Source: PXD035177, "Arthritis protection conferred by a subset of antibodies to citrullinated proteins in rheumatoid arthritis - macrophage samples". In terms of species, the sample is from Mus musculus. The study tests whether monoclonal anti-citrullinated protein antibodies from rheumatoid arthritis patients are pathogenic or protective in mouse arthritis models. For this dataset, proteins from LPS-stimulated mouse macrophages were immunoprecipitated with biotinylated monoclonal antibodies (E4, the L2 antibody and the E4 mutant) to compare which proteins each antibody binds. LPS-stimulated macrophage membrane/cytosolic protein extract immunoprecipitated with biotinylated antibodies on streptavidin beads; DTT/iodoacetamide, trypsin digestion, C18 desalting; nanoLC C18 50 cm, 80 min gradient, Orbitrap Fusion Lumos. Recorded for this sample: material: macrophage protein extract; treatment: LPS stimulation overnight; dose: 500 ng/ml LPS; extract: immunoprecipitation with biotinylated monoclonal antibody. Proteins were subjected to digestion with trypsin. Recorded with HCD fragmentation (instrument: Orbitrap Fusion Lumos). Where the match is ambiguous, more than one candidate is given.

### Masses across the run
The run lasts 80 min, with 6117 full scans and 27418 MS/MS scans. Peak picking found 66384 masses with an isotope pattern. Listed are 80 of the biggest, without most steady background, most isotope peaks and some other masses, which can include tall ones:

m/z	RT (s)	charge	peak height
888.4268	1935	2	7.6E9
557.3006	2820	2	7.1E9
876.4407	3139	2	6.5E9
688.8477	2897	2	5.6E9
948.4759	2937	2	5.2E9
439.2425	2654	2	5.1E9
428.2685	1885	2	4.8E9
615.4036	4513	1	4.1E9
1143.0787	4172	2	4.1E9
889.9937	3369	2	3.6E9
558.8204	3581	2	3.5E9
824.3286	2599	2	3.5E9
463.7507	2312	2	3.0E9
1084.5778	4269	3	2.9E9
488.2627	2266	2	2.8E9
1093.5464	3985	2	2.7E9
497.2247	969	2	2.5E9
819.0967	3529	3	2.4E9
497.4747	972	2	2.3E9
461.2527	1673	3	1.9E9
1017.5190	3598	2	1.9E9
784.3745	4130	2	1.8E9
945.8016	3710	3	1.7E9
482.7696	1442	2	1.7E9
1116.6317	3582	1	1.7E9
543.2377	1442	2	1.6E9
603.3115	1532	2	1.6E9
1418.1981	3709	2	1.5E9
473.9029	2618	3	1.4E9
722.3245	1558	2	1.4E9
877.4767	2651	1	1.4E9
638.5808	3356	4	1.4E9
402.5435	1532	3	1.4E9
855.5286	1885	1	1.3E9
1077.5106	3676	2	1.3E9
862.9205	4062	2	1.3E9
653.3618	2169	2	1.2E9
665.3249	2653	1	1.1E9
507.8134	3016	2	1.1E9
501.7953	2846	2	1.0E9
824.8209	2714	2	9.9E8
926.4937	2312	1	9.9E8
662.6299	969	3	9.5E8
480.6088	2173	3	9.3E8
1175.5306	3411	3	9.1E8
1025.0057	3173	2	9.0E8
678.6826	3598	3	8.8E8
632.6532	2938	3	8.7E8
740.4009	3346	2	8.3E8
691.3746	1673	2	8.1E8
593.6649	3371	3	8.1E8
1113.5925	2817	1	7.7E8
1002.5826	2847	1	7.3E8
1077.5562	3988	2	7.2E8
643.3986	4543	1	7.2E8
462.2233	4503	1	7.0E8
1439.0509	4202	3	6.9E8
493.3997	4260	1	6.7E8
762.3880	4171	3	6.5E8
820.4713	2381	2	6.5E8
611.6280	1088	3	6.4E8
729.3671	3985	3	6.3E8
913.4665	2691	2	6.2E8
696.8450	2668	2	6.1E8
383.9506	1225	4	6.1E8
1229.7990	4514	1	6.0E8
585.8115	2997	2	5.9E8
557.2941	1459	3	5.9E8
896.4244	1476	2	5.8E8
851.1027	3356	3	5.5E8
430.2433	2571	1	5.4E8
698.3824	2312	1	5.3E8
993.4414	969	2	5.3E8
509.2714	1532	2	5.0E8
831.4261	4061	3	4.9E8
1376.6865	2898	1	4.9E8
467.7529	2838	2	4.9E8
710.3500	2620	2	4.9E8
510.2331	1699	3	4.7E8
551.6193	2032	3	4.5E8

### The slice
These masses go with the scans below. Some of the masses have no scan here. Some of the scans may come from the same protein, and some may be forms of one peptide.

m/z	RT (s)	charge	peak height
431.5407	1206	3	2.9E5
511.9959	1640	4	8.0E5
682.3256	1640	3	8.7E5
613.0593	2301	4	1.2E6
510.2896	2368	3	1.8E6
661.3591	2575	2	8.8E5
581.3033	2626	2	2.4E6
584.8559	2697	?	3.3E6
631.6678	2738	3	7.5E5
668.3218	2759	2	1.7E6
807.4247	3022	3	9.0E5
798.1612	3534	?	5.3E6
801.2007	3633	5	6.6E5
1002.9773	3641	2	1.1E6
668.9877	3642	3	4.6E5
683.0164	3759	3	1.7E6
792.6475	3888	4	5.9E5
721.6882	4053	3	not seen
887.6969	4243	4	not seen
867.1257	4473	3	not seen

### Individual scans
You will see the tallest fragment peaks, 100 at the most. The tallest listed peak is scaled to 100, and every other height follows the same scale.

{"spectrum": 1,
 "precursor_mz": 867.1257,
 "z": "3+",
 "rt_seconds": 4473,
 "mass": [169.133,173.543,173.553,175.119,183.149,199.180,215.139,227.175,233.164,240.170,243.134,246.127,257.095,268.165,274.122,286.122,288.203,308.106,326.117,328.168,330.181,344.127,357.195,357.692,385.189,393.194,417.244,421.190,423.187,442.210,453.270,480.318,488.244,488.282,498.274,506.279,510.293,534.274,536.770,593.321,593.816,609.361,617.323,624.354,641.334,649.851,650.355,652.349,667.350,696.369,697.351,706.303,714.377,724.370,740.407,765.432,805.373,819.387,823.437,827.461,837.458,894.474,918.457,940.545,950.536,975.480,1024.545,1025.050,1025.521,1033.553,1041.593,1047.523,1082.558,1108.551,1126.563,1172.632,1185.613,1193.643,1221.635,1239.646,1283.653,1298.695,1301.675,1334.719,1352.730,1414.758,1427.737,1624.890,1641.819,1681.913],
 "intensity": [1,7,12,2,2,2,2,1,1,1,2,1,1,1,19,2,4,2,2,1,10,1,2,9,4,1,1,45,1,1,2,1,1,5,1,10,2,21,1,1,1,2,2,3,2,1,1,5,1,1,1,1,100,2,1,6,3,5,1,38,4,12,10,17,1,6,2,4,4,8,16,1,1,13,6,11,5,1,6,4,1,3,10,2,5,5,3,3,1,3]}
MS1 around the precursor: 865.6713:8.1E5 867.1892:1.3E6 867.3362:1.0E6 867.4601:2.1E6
Annotation:
y1+: 175.12
y2+: 288.20
y3+: 417.24
y4+: 488.28
y5+: 617.32
y6+: 714.38
y6++: 357.69
y7+: 827.46
y8+: 940.55
y9+: 1041.59
y10+: 1172.63
y11+: 1301.68
y12+: 1414.76
y14+: 1624.89
y15+: 1681.91
y19++: 1033.55
b2+: 274.12
b3+: 421.19
b4+: 534.27
b7+: 819.39
b8+: 918.46
b9+: 975.48
b11+: 1185.61
b12+: 1298.70
b13+: 1427.74
y6-H2O+: 696.37
y6-NH3+: 697.35
y11-H2O+: 1283.65
y19-H2O++: 1024.55
y19-NH3++: 1025.05
b15-H2O+: 1641.82
a2+: 246.13
a3+: 393.19
a4+: 506.28
internal-IL-CO: 199.18
internal-TL: 215.14
internal-IL: 227.18
internal-LE: 243.13
internal-IPG: 268.17
internal-PGM: 286.12
internal-C[Carbamidomethyl]F: 308.11
internal-PGMV: 385.19
internal-PGMVG: 442.21
internal-PILE: 453.27
Peptide: IC[Carbamidomethyl]FIPGMVGPILEMTLIPEAELR, probability 99%
From: Dedicator of cytokinesis protein 2 (Dock2, Q8C3J5)

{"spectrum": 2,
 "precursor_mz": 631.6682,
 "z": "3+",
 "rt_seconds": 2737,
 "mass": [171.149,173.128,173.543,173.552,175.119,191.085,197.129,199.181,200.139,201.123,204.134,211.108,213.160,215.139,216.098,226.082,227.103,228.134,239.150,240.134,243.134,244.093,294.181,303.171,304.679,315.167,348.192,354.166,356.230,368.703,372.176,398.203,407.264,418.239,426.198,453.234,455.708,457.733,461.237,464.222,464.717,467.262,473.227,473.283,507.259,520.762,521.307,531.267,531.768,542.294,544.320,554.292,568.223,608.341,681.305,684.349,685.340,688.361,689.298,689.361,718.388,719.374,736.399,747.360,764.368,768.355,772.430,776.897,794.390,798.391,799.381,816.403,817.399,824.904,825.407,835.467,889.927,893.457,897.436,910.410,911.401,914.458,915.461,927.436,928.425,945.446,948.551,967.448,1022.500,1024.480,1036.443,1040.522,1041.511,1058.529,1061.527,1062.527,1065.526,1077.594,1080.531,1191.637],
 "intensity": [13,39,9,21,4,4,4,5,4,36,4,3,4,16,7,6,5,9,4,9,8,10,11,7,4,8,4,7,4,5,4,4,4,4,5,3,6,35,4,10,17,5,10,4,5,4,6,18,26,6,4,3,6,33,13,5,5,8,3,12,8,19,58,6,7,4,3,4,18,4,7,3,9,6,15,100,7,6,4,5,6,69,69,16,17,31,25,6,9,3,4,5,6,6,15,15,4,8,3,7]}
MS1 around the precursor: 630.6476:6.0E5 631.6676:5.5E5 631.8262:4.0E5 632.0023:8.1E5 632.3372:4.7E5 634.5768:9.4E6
Annotation:
y2+: 294.18
y3+: 407.26
y3++: 204.13
y4+: 521.31
y5+: 608.34
y6+: 736.40
y6++: 368.70
y7+: 835.47
y7++: 418.24
y8+: 948.55
y9+: 1077.59
y10+: 1191.64
b3+: 356.23
b7+: 816.40
b8+: 945.45
b8++: 473.23
b9+: 1058.53
y6-H2O+: 718.39
y6-NH3+: 719.37
b2-H2O+: 239.15
b2-NH3+: 240.13
b4-NH3+: 467.26
b5-NH3+: 554.29
b6-H2O+: 684.35
b6-NH3+: 685.34
b7-H2O+: 798.39
b7-NH3+: 799.38
b8-H2O+: 927.44
b8-NH3+: 928.43
b8-H2O++: 464.22
b8-NH3++: 464.72
b9-H2O+: 1040.52
b9-NH3+: 1041.51
b9-H2O++: 520.76
internal-VQ-CO: 200.14
internal-IV: 213.16
internal-EI-CO: 215.14
internal-QS: 216.10
internal-NE-H2O: 226.08
internal-VQ: 228.13
internal-EI: 243.13
internal-NE: 244.09
internal-VQS: 315.17
Peptide: QKVQSMNEIVQSNLFK, probability 99%
From: Dedicator of cytokinesis protein 2 (Dock2, Q8C3J5)

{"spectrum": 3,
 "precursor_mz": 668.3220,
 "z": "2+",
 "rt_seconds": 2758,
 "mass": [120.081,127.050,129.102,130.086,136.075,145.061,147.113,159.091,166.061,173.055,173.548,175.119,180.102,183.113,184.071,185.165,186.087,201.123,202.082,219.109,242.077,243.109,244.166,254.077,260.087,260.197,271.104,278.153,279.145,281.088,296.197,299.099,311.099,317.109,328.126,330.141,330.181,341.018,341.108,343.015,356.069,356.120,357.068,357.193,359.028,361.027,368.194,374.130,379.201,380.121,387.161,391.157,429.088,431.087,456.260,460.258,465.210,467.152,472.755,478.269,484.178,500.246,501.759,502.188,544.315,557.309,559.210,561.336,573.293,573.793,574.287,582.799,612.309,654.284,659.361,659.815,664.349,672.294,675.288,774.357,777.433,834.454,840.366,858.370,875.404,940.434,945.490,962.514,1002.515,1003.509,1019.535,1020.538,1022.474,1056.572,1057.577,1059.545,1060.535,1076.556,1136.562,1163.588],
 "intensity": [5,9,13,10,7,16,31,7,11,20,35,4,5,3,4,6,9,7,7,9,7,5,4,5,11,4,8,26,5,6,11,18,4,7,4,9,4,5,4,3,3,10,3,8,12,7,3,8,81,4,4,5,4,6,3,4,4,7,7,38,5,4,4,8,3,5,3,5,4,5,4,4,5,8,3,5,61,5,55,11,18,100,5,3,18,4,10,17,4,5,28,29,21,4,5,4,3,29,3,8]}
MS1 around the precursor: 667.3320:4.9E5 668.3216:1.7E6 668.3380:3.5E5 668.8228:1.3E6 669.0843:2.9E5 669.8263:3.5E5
Annotation:
y1+: 147.11
y2+: 278.15
y3+: 379.20
y4+: 478.27
y5+: 664.35
y6+: 777.43
y7+: 834.45
y8+: 962.51
y9+: 1019.54
y10+: 1076.56
y11+: 1163.59
b2+: 173.06
b3+: 260.09
b4+: 317.11
b5+: 374.13
b6+: 502.19
b7+: 559.21
b8+: 672.29
b9+: 858.37
y1-H2O+: 129.10
y1-NH3+: 130.09
y4-H2O+: 460.26
y8-NH3+: 945.49
y8-H2O++: 472.76
y9-NH3+: 1002.52
y9-NH3++: 501.76
y11-H2O++: 573.29
b3-H2O+: 242.08
b4-H2O+: 299.10
b5-H2O+: 356.12
b6-H2O+: 484.18
b8-H2O+: 654.28
b9-H2O+: 840.37
a2+: 145.06
prec-NH3++: 659.82
internal-VT-H2O: 183.11
internal-SGG-H2O: 184.07
internal-GQ: 186.09
internal-VT: 201.12
internal-SGG: 202.08
internal-GGQ: 243.11
internal-SGGQ: 330.14
internal-GLW: 357.19
internal-GLWV: 456.26
W immonium: 159.09
y11-H2O++ M+1: 573.79
y9+ M+1: 1020.54
Peptide: GDSGGQGLWVTMK, probability 99%
From: Dedicator of cytokinesis protein 2 (Dock2, Q8C3J5)

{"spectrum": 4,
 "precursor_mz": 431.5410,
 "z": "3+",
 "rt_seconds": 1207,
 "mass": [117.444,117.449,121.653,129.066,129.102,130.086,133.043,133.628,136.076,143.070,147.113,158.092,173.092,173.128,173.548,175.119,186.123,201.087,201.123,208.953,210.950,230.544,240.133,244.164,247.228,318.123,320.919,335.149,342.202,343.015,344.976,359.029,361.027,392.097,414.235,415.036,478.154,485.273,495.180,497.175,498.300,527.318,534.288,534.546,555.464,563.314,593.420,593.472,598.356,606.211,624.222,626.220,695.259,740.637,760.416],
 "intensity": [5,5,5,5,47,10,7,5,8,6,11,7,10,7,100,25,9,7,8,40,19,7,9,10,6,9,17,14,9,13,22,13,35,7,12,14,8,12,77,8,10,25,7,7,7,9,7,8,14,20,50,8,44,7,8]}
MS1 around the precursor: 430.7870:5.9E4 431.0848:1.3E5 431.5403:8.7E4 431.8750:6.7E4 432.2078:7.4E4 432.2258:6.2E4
Annotation:
y1+: 175.12
y2+: 335.15
y3+: 495.18
y4+: 624.22
y5+: 695.26
b2+: 186.12
b4+: 414.24
b5+: 527.32
b6+: 598.36
y1-NH3+: 158.09
y2-NH3+: 318.12
y3-NH3+: 478.15
y4-H2O+: 606.21
internal-VEL: 342.20
C(cam) immonium: 133.04
Peptide: GKVELAAEC[Carbamidomethyl]C[Carbamidomethyl]R, probability 99%
From: Rho guanine nucleotide exchange factor 1 (Arhgef1, Q61210)

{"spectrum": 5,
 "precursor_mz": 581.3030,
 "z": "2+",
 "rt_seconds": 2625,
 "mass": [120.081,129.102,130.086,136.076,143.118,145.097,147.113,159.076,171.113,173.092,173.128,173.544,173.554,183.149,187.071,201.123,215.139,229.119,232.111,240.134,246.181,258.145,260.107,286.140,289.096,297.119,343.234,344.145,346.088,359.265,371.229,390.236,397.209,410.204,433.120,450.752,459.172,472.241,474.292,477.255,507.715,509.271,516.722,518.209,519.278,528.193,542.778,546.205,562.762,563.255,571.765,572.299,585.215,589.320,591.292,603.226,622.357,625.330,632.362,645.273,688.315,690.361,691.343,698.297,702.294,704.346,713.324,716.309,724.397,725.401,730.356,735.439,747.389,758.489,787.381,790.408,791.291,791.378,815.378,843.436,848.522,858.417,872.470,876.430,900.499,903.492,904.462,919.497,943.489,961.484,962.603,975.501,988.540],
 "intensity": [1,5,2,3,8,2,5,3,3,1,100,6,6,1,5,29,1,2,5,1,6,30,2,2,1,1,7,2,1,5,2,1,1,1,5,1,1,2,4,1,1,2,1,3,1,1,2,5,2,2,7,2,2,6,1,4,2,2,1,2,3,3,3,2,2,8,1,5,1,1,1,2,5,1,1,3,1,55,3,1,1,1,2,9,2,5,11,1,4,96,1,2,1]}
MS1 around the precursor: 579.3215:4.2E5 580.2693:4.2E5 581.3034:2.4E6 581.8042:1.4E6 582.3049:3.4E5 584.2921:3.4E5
Annotation:
y1+: 147.11
y2+: 246.18
y3+: 359.27
y4+: 474.29
y5+: 589.32
y6+: 704.35
y7+: 791.38
y8+: 904.46
y9+: 961.48
b2+: 201.12
b3+: 258.15
b4+: 371.23
b7+: 688.32
y1-H2O+: 129.10
y1-NH3+: 130.09
y9-H2O++: 472.24
b3-H2O+: 240.13
a2+: 173.13
a4+: 343.23
prec-H2O++: 572.30
internal-LG-CO: 143.12
internal-LG: 171.11
internal-DI: 229.12
internal-DDI: 344.15
internal-DDD: 346.09
internal-SDDD: 433.12
internal-DDDI: 459.17
Peptide: SLGLSDDDIVK, probability 99%
From: Leucine--tRNA ligase, cytoplasmic (Lars1, Q8BMJ2)

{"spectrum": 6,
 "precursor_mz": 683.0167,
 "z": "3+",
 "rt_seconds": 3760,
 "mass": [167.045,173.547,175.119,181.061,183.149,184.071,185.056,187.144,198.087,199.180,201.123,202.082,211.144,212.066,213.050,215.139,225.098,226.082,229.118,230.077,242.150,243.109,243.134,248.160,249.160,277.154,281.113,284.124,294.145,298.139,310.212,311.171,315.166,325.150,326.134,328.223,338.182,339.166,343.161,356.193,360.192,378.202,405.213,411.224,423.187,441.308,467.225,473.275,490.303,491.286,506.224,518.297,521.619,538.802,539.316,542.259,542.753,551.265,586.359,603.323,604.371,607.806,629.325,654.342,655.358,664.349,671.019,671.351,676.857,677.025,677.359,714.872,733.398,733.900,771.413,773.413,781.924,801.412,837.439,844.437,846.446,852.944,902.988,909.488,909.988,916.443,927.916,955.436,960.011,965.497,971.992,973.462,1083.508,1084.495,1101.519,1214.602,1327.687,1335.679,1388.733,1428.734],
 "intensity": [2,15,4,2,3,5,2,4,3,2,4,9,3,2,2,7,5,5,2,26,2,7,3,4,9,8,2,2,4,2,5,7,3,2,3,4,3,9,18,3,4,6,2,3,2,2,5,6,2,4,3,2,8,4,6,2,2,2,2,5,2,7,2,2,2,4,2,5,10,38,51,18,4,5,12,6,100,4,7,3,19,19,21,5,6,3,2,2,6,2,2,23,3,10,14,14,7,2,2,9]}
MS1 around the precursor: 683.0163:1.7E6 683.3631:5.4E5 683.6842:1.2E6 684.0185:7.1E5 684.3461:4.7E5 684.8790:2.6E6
Annotation:
y2+: 248.16
y3+: 411.22
y4+: 539.32
y5+: 654.34
y6+: 801.41
y7+: 916.44
y8+: 973.46
y9+: 1101.52
y9++: 551.27
y10+: 1214.60
y10++: 607.81
y11+: 1327.69
y11++: 664.35
y12+: 1428.73
y12++: 714.87
y13++: 771.41
y14++: 852.94
y15++: 909.49
b2+: 230.08
b3+: 343.16
b4+: 506.22
y9-H2O+: 1083.51
y9-NH3+: 1084.50
y9-H2O++: 542.26
y9-NH3++: 542.75
y14-NH3++: 844.44
b2-H2O+: 212.07
b2-NH3+: 213.05
b3-H2O+: 325.15
b3-NH3+: 326.13
a2+: 202.08
a3+: 315.17
internal-ITL-H2O: 310.21
internal-ITL: 328.22
internal-YIT-H2O: 360.19
internal-YIT: 378.20
internal-ITLL: 441.31
internal-IYIT: 491.29
y15++ M+1: 909.99
Peptide: NDIYITLLQGDFDKYTK, probability 99%
From: Dedicator of cytokinesis protein 2 (Dock2, Q8C3J5)

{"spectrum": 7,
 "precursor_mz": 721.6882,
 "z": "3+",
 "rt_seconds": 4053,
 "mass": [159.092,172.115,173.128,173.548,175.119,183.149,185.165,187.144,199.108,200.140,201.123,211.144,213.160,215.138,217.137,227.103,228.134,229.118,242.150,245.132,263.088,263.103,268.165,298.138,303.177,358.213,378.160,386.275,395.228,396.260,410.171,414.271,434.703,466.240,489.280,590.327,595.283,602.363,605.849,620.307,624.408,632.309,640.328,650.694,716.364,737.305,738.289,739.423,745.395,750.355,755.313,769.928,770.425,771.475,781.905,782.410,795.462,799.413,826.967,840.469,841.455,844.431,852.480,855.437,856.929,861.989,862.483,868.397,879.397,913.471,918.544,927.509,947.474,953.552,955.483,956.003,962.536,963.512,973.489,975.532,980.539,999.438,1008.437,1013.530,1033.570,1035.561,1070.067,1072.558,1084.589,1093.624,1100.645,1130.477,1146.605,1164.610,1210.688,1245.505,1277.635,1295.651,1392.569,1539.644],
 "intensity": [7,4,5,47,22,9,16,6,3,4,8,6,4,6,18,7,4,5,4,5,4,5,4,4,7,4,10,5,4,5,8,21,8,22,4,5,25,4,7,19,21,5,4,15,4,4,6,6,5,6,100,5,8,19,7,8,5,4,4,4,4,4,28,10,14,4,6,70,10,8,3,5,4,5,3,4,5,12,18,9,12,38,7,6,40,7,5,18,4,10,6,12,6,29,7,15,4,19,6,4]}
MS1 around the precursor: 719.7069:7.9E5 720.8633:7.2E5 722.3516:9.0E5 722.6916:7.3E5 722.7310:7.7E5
Annotation:
y1+: 175.12
y2+: 303.18
y3+: 466.24
y4+: 595.28
y5+: 755.31
y5++: 378.16
y6+: 868.40
y6++: 434.70
y7+: 999.44
y8+: 1130.48
y9+: 1245.51
y10+: 1392.57
y11+: 1539.64
b2+: 200.14
b4+: 414.27
b6+: 624.41
b7+: 771.48
b8+: 918.54
b9+: 1033.57
b10+: 1164.61
b11+: 1295.65
y5-H2O+: 737.31
y5-NH3+: 738.29
b4-H2O+: 396.26
b10-H2O+: 1146.61
b11-H2O+: 1277.64
a4+: 386.28
internal-IP-CO: 183.15
internal-TI-CO: 187.14
internal-IP: 211.14
internal-TI: 215.14
internal-ML-CO: 217.14
internal-ML: 245.13
internal-MM: 263.09
internal-FD: 263.10
internal-PIF: 358.21
internal-FFD: 410.17
internal-PIFFD: 620.31
Peptide: KATIPIFFDMMLC[Carbamidomethyl]EYQR, probability 99%
From: Dedicator of cytokinesis protein 2 (Dock2, Q8C3J5)

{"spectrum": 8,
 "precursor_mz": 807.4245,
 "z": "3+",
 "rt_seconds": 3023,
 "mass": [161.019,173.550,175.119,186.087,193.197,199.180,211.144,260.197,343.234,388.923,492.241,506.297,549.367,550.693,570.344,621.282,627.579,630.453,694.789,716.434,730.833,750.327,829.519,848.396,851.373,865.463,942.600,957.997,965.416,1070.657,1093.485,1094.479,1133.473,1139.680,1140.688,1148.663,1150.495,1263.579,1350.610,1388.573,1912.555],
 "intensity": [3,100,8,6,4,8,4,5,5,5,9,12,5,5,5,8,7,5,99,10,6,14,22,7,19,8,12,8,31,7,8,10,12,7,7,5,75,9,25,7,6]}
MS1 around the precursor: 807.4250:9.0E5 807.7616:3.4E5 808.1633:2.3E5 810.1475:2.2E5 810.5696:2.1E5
Annotation:
y1+: 175.12
y4+: 492.24
y5+: 621.28
y6+: 750.33
y7+: 851.37
y8+: 965.42
y10+: 1150.50
y11+: 1263.58
y12+: 1350.61
y17++: 958.00
b3+: 343.23
b4+: 506.30
b6+: 716.43
b7+: 829.52
b8+: 942.60
b9+: 1070.66
y10-NH3+: 1133.47
y13-H2O++: 730.83
b10-H2O+: 1139.68
b10-H2O++: 570.34
internal-GQ: 186.09
internal-PL: 211.14
b10-H2O+ M+1: 1140.69
Peptide: LTKYPLLLQSIGQNTEESTER, probability 99%
From: Rho guanine nucleotide exchange factor 1 (Arhgef1, Q61210)

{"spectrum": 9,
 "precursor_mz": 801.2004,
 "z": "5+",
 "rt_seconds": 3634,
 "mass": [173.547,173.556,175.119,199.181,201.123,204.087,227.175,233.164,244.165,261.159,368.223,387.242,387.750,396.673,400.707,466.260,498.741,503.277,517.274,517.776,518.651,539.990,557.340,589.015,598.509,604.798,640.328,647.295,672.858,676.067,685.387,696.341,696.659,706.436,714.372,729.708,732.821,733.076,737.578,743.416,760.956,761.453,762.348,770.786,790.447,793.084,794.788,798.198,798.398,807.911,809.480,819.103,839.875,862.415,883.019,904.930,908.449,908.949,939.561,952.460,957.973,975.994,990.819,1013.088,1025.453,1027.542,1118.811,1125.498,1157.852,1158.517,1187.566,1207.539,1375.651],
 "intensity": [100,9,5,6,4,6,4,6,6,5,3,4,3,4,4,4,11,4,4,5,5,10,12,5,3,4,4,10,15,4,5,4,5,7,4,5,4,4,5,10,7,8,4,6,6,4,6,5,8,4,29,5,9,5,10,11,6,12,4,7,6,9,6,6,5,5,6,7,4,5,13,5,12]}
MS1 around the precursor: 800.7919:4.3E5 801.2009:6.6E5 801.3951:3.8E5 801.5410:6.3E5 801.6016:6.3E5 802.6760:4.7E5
Annotation:
y1+: 175.12
y5+: 557.34
y6+: 743.42
y12++: 714.37
y15++: 908.45
y16++: 957.97
y23+++: 952.46
b7+: 685.39
b10++: 517.27
b18+++: 696.34
y13-H2O++: 798.40
y22-H2O++: 1375.65
b10++ M+1: 517.78
y15++ M+1: 908.95
Peptide: ASGKDLIPNHLSYYIYNHVAMWPEQSDKWPVSVR via the M+1 peak, probability 75%; or ASGKDLIPNHLSYYIYN[Deamidated]HVAMWPEQSDKWPVSVR, probability 10%
From: Leucine--tRNA ligase, cytoplasmic (Lars1, Q8BMJ2)

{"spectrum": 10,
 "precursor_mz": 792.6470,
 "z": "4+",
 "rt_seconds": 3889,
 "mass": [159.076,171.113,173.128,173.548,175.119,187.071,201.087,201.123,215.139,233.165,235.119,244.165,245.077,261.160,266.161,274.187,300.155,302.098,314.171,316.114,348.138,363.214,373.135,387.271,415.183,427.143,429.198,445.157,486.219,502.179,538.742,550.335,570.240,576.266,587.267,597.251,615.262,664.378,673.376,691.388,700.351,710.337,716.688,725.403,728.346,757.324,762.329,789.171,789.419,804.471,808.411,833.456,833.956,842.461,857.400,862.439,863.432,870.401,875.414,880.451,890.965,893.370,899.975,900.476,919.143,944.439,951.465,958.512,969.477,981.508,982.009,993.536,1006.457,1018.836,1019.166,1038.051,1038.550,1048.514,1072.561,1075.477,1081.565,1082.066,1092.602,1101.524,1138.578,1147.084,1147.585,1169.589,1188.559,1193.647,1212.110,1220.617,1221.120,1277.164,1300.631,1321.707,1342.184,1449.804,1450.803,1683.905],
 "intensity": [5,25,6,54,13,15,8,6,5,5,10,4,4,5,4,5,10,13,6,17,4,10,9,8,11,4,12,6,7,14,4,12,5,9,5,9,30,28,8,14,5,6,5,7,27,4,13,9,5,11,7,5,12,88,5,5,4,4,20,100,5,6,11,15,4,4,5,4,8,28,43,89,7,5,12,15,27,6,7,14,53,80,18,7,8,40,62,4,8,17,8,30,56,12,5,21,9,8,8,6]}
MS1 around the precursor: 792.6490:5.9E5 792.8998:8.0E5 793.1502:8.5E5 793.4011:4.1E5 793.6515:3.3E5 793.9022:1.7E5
Annotation:
y1+: 175.12
y2+: 274.19
y3+: 387.27
y4+: 550.34
y5+: 664.38
y7+: 880.45
y8+: 993.54
y9+: 1092.60
y10+: 1193.65
y11+: 1321.71
y12+: 1449.80
y12++: 725.40
y14+: 1683.91
y14++: 842.46
y15++: 899.98
y16++: 981.51
y17++: 1038.05
y18++: 1081.57
y19++: 1147.08
y20++: 1220.62
y21++: 1277.16
y26+++: 1018.84
b2+: 171.11
b3+: 300.16
b4+: 415.18
b5+: 486.22
b6+: 615.26
b7+: 728.35
b8+: 875.41
b9+: 1006.46
y7-H2O+: 862.44
y7-NH3+: 863.43
y14-H2O++: 833.46
y14-NH3++: 833.96
y15-H2O++: 890.97
y18-H2O++: 1072.56
y19-NH3++: 1138.58
y20-NH3++: 1212.11
b6-H2O+: 597.25
b7-H2O+: 710.34
b8-H2O+: 857.40
b10-H2O+: 1075.48
b11-H2O+: 1188.56
b23-H2O++: 1300.63
a6+: 587.27
a7+: 700.35
internal-GE-CO: 159.08
internal-SL-CO: 173.13
internal-GE: 187.07
internal-AE: 201.09
internal-SL: 201.12
internal-LF-CO: 233.17
internal-PH: 235.12
internal-ED: 245.08
internal-LF: 261.16
internal-HK: 266.16
internal-GED: 302.10
internal-AEL: 314.17
internal-EDA: 316.11
internal-PHK: 363.21
internal-GEDA: 373.14
internal-DAEL: 429.20
internal-EDAE: 445.16
internal-PHKQTV: 691.39
y15++ M+1: 900.48
y16++ M+1: 982.01
y26+++ M+1: 1019.17
y17++ M+1: 1038.55
y18++ M+1: 1082.07
y19++ M+1: 1147.59
y20++ M+1: 1221.12
y12+ M+1: 1450.80
Peptide: IGEDAELFMSLYDPHKQTVISENYLVR, probability 99%
From: Dedicator of cytokinesis protein 2 (Dock2, Q8C3J5)

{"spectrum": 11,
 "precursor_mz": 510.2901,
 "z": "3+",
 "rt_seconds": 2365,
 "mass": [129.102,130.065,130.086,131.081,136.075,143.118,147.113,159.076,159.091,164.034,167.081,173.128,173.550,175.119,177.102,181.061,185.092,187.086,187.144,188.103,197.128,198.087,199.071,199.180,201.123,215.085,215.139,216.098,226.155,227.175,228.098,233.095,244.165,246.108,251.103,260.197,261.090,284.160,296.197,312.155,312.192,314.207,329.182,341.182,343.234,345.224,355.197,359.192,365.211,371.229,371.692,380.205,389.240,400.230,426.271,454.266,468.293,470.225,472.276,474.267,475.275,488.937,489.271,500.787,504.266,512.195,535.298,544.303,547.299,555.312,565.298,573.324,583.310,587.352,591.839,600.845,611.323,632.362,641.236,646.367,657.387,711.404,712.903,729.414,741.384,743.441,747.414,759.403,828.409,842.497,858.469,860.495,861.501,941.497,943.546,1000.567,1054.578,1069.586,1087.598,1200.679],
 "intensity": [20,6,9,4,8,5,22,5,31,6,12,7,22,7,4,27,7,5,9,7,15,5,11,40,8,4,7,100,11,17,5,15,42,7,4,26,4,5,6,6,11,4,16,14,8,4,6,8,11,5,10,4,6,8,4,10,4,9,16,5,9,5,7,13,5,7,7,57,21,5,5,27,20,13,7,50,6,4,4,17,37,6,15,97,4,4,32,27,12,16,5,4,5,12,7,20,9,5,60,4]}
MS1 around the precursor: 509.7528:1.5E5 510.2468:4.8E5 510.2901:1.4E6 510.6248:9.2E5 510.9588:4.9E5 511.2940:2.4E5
Annotation:
y1+: 147.11
y2+: 260.20
y3+: 389.24
y4+: 504.27
y5+: 632.36
y6+: 729.41
y6++: 365.21
y7+: 842.50
y8+: 943.55
y8++: 472.28
y9+: 1000.57
y9++: 500.79
y10+: 1087.60
y10++: 544.30
y11+: 1200.68
y11++: 600.85
y12++: 657.39
b2+: 216.10
b3+: 329.18
y1-H2O+: 129.10
y1-NH3+: 130.09
y3-H2O+: 371.23
y6-H2O+: 711.40
y10-H2O+: 1069.59
y10-H2O++: 535.30
y11-H2O++: 591.84
y13-NH3++: 712.90
b2-H2O+: 198.09
b2-NH3+: 199.07
b3-NH3+: 312.16
a2+: 188.10
internal-LS-CO: 173.13
internal-TL-CO: 187.14
internal-TL-H2O: 197.13
internal-LL-CO: 199.18
internal-LS: 201.12
internal-TL: 215.14
internal-PK: 226.16
internal-LL: 227.18
internal-SGT-H2O: 228.10
internal-SGT: 246.11
internal-LLS-H2O: 296.20
internal-TLP: 312.19
internal-LLS: 314.21
internal-PKD: 341.18
internal-LSGT: 359.19
internal-LPKD: 454.27
internal-PKDE: 470.23
internal-PKDEL: 583.31
Peptide: SQLLSGTLPKDELK, probability 99%
From: Dedicator of cytokinesis protein 2 (Dock2, Q8C3J5)
Probable second peptide in the scan: SAITVFPQR, charge 2, m/z 509.79; its peaks: b2+ 159.08, y1+ 175.12, y3+ 400.23, y4+ 547.30, y5+ 646.37, y6+ 747.41, y7+ 860.50

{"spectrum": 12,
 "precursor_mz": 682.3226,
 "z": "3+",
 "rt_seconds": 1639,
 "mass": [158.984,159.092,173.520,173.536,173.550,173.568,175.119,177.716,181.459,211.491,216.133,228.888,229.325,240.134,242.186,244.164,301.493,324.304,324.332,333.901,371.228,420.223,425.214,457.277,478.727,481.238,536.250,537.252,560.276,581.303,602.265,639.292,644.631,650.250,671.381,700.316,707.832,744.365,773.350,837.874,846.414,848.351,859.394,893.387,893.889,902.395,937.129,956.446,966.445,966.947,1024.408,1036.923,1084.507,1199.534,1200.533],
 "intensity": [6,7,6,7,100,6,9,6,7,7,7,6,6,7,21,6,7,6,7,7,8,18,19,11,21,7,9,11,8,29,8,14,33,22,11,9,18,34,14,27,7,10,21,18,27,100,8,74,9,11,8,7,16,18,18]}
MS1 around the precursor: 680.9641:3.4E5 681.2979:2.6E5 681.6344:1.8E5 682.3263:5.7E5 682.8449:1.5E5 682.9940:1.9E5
Annotation:
y1+: 175.12
y3+: 425.21
y5+: 581.30
y6+: 744.37
y7+: 859.39
y8+: 956.45
y8++: 478.73
y9+: 1084.51
y10+: 1199.53
y12++: 707.83
y13++: 773.35
y14++: 837.87
y15++: 902.40
y16++: 966.45
y16+++: 644.63
b2+: 242.19
b3+: 371.23
b8++: 481.24
y15-H2O++: 893.39
y15-NH3++: 893.89
internal-SK: 216.13
y16++ M+1: 966.95
y10+ M+1: 1200.53
Peptide: IKEEMSKDQPDYGVYSR, probability 99%
From: Dedicator of cytokinesis protein 2 (Dock2, Q8C3J5)

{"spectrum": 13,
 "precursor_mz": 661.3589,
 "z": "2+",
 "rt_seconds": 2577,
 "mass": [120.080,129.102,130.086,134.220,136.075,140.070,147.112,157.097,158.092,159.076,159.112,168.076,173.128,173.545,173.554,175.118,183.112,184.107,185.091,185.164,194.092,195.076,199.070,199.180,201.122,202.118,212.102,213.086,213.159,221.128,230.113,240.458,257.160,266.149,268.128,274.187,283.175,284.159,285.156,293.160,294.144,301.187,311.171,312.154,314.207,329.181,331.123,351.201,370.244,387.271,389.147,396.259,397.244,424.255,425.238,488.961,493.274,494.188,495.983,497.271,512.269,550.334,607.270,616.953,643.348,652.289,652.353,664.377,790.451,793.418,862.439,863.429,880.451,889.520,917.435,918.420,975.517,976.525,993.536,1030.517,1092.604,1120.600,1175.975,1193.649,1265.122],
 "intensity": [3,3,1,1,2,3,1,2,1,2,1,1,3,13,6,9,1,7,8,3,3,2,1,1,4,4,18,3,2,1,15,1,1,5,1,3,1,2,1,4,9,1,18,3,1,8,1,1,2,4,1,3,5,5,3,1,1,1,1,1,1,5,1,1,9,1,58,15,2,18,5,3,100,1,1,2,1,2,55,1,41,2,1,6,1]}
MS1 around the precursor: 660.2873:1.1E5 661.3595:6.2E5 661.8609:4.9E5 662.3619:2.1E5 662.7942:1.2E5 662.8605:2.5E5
Compared with scan 10, this peptide measures about 1845.86 Da lighter. Recurring here: that scan's y2+, y3+, y4+, y5+, y7+, y8+, y9+ and y10+.
Annotation:
y1+: 175.12
y2+: 274.19
y3+: 387.27
y4+: 550.33
y5+: 664.38
y6+: 793.42
y7+: 880.45
y8+: 993.54
y8++: 497.27
y9+: 1092.60
y10+: 1193.65
b2+: 230.11
b3+: 329.18
y1-NH3+: 158.09
y2-NH3+: 257.16
y3-NH3+: 370.24
y7-H2O+: 862.44
y7-NH3+: 863.43
y8-H2O+: 975.52
b2-H2O+: 212.10
b2-NH3+: 213.09
b3-H2O+: 311.17
b3-NH3+: 312.15
b4-H2O+: 424.26
b4-NH3+: 425.24
b5-NH3+: 512.27
b8-H2O+: 917.44
b8-NH3+: 918.42
b9-H2O+: 1030.52
a2+: 202.12
a3+: 301.19
prec-H2O++: 652.35
internal-TV-CO: 173.13
internal-TV-H2O: 183.11
internal-VI-CO: 185.16
internal-TV: 201.12
internal-VI: 213.16
internal-TVI: 314.21
internal-SEN: 331.12
internal-SENY: 494.19
Y immonium: 136.08
Peptide: QTVISENYLVR, probability 99%
From: Dedicator of cytokinesis protein 2 (Dock2, Q8C3J5)

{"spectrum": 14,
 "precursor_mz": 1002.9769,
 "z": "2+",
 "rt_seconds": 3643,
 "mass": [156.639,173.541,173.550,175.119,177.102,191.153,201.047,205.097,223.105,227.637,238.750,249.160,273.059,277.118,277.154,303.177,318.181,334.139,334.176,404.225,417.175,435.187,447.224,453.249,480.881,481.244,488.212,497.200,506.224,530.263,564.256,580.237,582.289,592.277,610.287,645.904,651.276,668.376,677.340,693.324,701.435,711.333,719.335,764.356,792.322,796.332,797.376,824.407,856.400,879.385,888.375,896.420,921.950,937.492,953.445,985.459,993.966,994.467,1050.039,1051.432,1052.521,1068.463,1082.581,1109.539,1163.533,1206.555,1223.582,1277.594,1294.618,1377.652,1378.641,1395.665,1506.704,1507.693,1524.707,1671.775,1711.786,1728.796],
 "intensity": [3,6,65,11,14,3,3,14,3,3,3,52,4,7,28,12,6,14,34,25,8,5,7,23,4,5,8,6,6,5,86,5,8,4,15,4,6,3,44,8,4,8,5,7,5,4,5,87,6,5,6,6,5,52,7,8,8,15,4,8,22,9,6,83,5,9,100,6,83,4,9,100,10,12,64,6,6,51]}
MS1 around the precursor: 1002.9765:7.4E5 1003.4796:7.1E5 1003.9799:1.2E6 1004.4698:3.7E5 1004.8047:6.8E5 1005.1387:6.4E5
Annotation:
y1+: 175.12
y2+: 303.18
y3+: 404.23
y4+: 564.26
y5+: 677.34
y6+: 824.41
y7+: 937.49
y8+: 1052.52
y9+: 1109.54
y10+: 1223.58
y11+: 1294.62
y12+: 1395.67
y13+: 1524.71
y14+: 1671.78
y15+: 1728.80
b2+: 277.15
b3+: 334.18
b4+: 481.24
b5+: 610.29
b6+: 711.33
b8+: 896.42
b10+: 1068.46
y10-NH3+: 1206.56
y11-NH3+: 1277.59
y12-H2O+: 1377.65
y12-NH3+: 1378.64
y13-H2O+: 1506.70
y13-NH3+: 1507.69
y15-NH3+: 1711.79
b5-H2O+: 592.28
b6-H2O+: 693.32
b7-H2O+: 764.36
b8-NH3+: 879.39
b10-NH3+: 1051.43
b11-H2O+: 1163.53
a2+: 249.16
a4+: 453.25
a5+: 582.29
prec-H2O++: 993.97
prec-NH3++: 994.47
internal-GF-CO: 177.10
internal-GF: 205.10
internal-FE: 277.12
internal-IGF: 318.18
internal-GFE: 334.14
internal-GFET: 435.19
internal-IGFE: 447.22
Peptide: YIGFETANGDIFIC[Carbamidomethyl]TQR, probability 99%
From: Leucine--tRNA ligase, cytoplasmic (Lars1, Q8BMJ2)

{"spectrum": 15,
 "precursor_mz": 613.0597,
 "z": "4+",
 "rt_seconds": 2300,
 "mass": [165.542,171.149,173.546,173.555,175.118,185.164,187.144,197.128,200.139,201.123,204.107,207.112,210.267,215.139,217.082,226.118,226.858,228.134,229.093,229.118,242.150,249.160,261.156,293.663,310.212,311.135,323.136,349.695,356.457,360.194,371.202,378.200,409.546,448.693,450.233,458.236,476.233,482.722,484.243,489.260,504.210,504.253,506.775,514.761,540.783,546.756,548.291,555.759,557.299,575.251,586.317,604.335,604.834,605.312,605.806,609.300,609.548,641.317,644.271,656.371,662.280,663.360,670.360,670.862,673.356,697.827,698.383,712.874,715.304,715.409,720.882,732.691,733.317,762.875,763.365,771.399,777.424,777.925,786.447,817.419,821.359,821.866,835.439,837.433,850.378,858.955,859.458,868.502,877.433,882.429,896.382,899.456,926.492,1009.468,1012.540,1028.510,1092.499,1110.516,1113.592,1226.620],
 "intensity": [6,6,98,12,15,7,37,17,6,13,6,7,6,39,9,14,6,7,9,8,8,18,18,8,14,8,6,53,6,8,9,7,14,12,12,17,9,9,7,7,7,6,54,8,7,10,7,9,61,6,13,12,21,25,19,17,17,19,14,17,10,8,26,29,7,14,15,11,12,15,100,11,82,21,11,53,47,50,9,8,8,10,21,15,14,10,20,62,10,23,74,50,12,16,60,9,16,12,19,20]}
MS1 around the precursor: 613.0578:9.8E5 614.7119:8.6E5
Annotation:
y2+: 261.16
y4+: 489.26
y5+: 586.32
y5++: 293.66
y10+: 1226.62
y10+++: 409.55
y11++: 670.36
y12++: 720.88
y13++: 777.42
y14++: 858.96
b4+: 504.21
b5+: 575.25
b6+: 662.28
b7+: 733.32
b8+: 896.38
b8++: 448.69
b9+: 1009.47
b10+: 1110.52
b10++: 555.76
y10-NH3++: 605.31
b6-H2O+: 644.27
b7-H2O+: 715.30
b10-H2O+: 1092.50
b10-H2O++: 546.76
internal-YLT-H2O: 360.19
internal-YLT: 378.20
internal-PSYR: 504.25
internal-PSYRH: 641.32
y11++ M+1: 670.86
y13++ M+1: 777.93
y14++ M+1: 859.46
Peptide: KMEDASAYLTLPSYRHPVENK, probability 99%
From: Dedicator of cytokinesis protein 2 (Dock2, Q8C3J5)

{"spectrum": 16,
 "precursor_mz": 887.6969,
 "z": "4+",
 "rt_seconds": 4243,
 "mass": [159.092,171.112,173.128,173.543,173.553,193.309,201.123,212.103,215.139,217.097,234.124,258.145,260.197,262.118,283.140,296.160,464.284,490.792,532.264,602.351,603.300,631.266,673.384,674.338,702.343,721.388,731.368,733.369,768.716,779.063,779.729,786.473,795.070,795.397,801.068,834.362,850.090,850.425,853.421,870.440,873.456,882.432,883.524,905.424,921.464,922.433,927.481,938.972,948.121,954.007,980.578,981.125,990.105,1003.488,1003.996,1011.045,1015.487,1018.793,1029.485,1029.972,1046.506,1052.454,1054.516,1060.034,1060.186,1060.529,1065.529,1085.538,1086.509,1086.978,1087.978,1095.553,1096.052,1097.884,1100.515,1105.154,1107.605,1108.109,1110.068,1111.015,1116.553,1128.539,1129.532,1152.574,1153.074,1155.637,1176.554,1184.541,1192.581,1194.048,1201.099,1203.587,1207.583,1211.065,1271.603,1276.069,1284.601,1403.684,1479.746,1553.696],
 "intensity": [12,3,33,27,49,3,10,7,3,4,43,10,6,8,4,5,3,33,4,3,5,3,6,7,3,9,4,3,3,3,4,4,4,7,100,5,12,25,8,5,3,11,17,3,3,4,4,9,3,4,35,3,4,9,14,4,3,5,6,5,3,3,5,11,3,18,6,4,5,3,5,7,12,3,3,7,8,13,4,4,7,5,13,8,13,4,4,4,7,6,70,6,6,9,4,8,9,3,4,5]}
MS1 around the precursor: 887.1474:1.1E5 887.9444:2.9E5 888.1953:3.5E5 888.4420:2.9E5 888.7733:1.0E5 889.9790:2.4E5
Annotation:
y2+: 260.20
y5+: 602.35
y6+: 673.38
y7+: 786.47
y8+: 883.52
y9+: 980.58
y9++: 490.79
y29+++: 1116.55
b2+: 201.12
b3+: 258.15
b10+: 1015.49
b17++: 922.43
b20++: 1129.53
b21++: 1211.07
b22++: 1284.60
a2+: 173.13
W immonium: 159.09
Peptide: SLGLSDDDIVKFSEAEHWLDYFPPLAVQDLK, probability 90%
From: Leucine--tRNA ligase, cytoplasmic (Lars1, Q8BMJ2)

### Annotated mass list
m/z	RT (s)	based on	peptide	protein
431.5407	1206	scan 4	GKVELAAEC[Carbamidomethyl]C[Carbamidomethyl]R	Arhgef1
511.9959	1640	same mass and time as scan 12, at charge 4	IKEEMSKDQPDYGVYSR	Dock2
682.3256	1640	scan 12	IKEEMSKDQPDYGVYSR	Dock2
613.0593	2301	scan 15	KMEDASAYLTLPSYRHPVENK	Dock2
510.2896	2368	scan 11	SQLLSGTLPKDELK	Dock2
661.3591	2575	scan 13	QTVISENYLVR	Dock2
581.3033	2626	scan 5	SLGLSDDDIVK	Lars1
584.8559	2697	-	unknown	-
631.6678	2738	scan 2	QKVQSMNEIVQSNLFK	Dock2
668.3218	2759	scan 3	GDSGGQGLWVTMK	Dock2
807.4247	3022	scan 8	LTKYPLLLQSIGQNTEESTER	Arhgef1
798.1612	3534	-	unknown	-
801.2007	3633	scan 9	ASGKDLIPNHLSYYIYNHVAMWPEQSDKWPVSVR via the M+1 peak (uncertain)	Lars1
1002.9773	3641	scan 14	YIGFETANGDIFIC[Carbamidomethyl]TQR	Lars1
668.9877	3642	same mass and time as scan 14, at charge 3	YIGFETANGDIFIC[Carbamidomethyl]TQR	Lars1
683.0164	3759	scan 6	NDIYITLLQGDFDKYTK	Dock2
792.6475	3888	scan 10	IGEDAELFMSLYDPHKQTVISENYLVR	Dock2
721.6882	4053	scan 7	KATIPIFFDMMLC[Carbamidomethyl]EYQR	Dock2
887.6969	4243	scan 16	SLGLSDDDIVKFSEAEHWLDYFPPLAVQDLK	Lars1
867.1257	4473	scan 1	IC[Carbamidomethyl]FIPGMVGPILEMTLIPEAELR	Dock2

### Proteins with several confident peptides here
- Scans 1, 2, 3, 6, 7, 10, 11, 12, 13 and 15: 10 peptides of Dedicator of cytokinesis protein 2 (Dock2, Q8C3J5). These scans cover residues 129-142, 198-214, 234-260, 372-384, 424-440, 558-578, 834-849 and 1081-1120 of its 1828 residues.
- Scans 4 and 8: 2 peptides of Rho guanine nucleotide exchange factor 1 (Arhgef1, Q61210). These scans cover residues 564-595 of its 920 residues.
- Scans 5, 9, 14 and 16: 4 peptides of Leucine--tRNA ligase, cytoplasmic (Lars1, Q8BMJ2). These scans cover residues 165-195, 315-331 and 674-707 of its 1178 residues.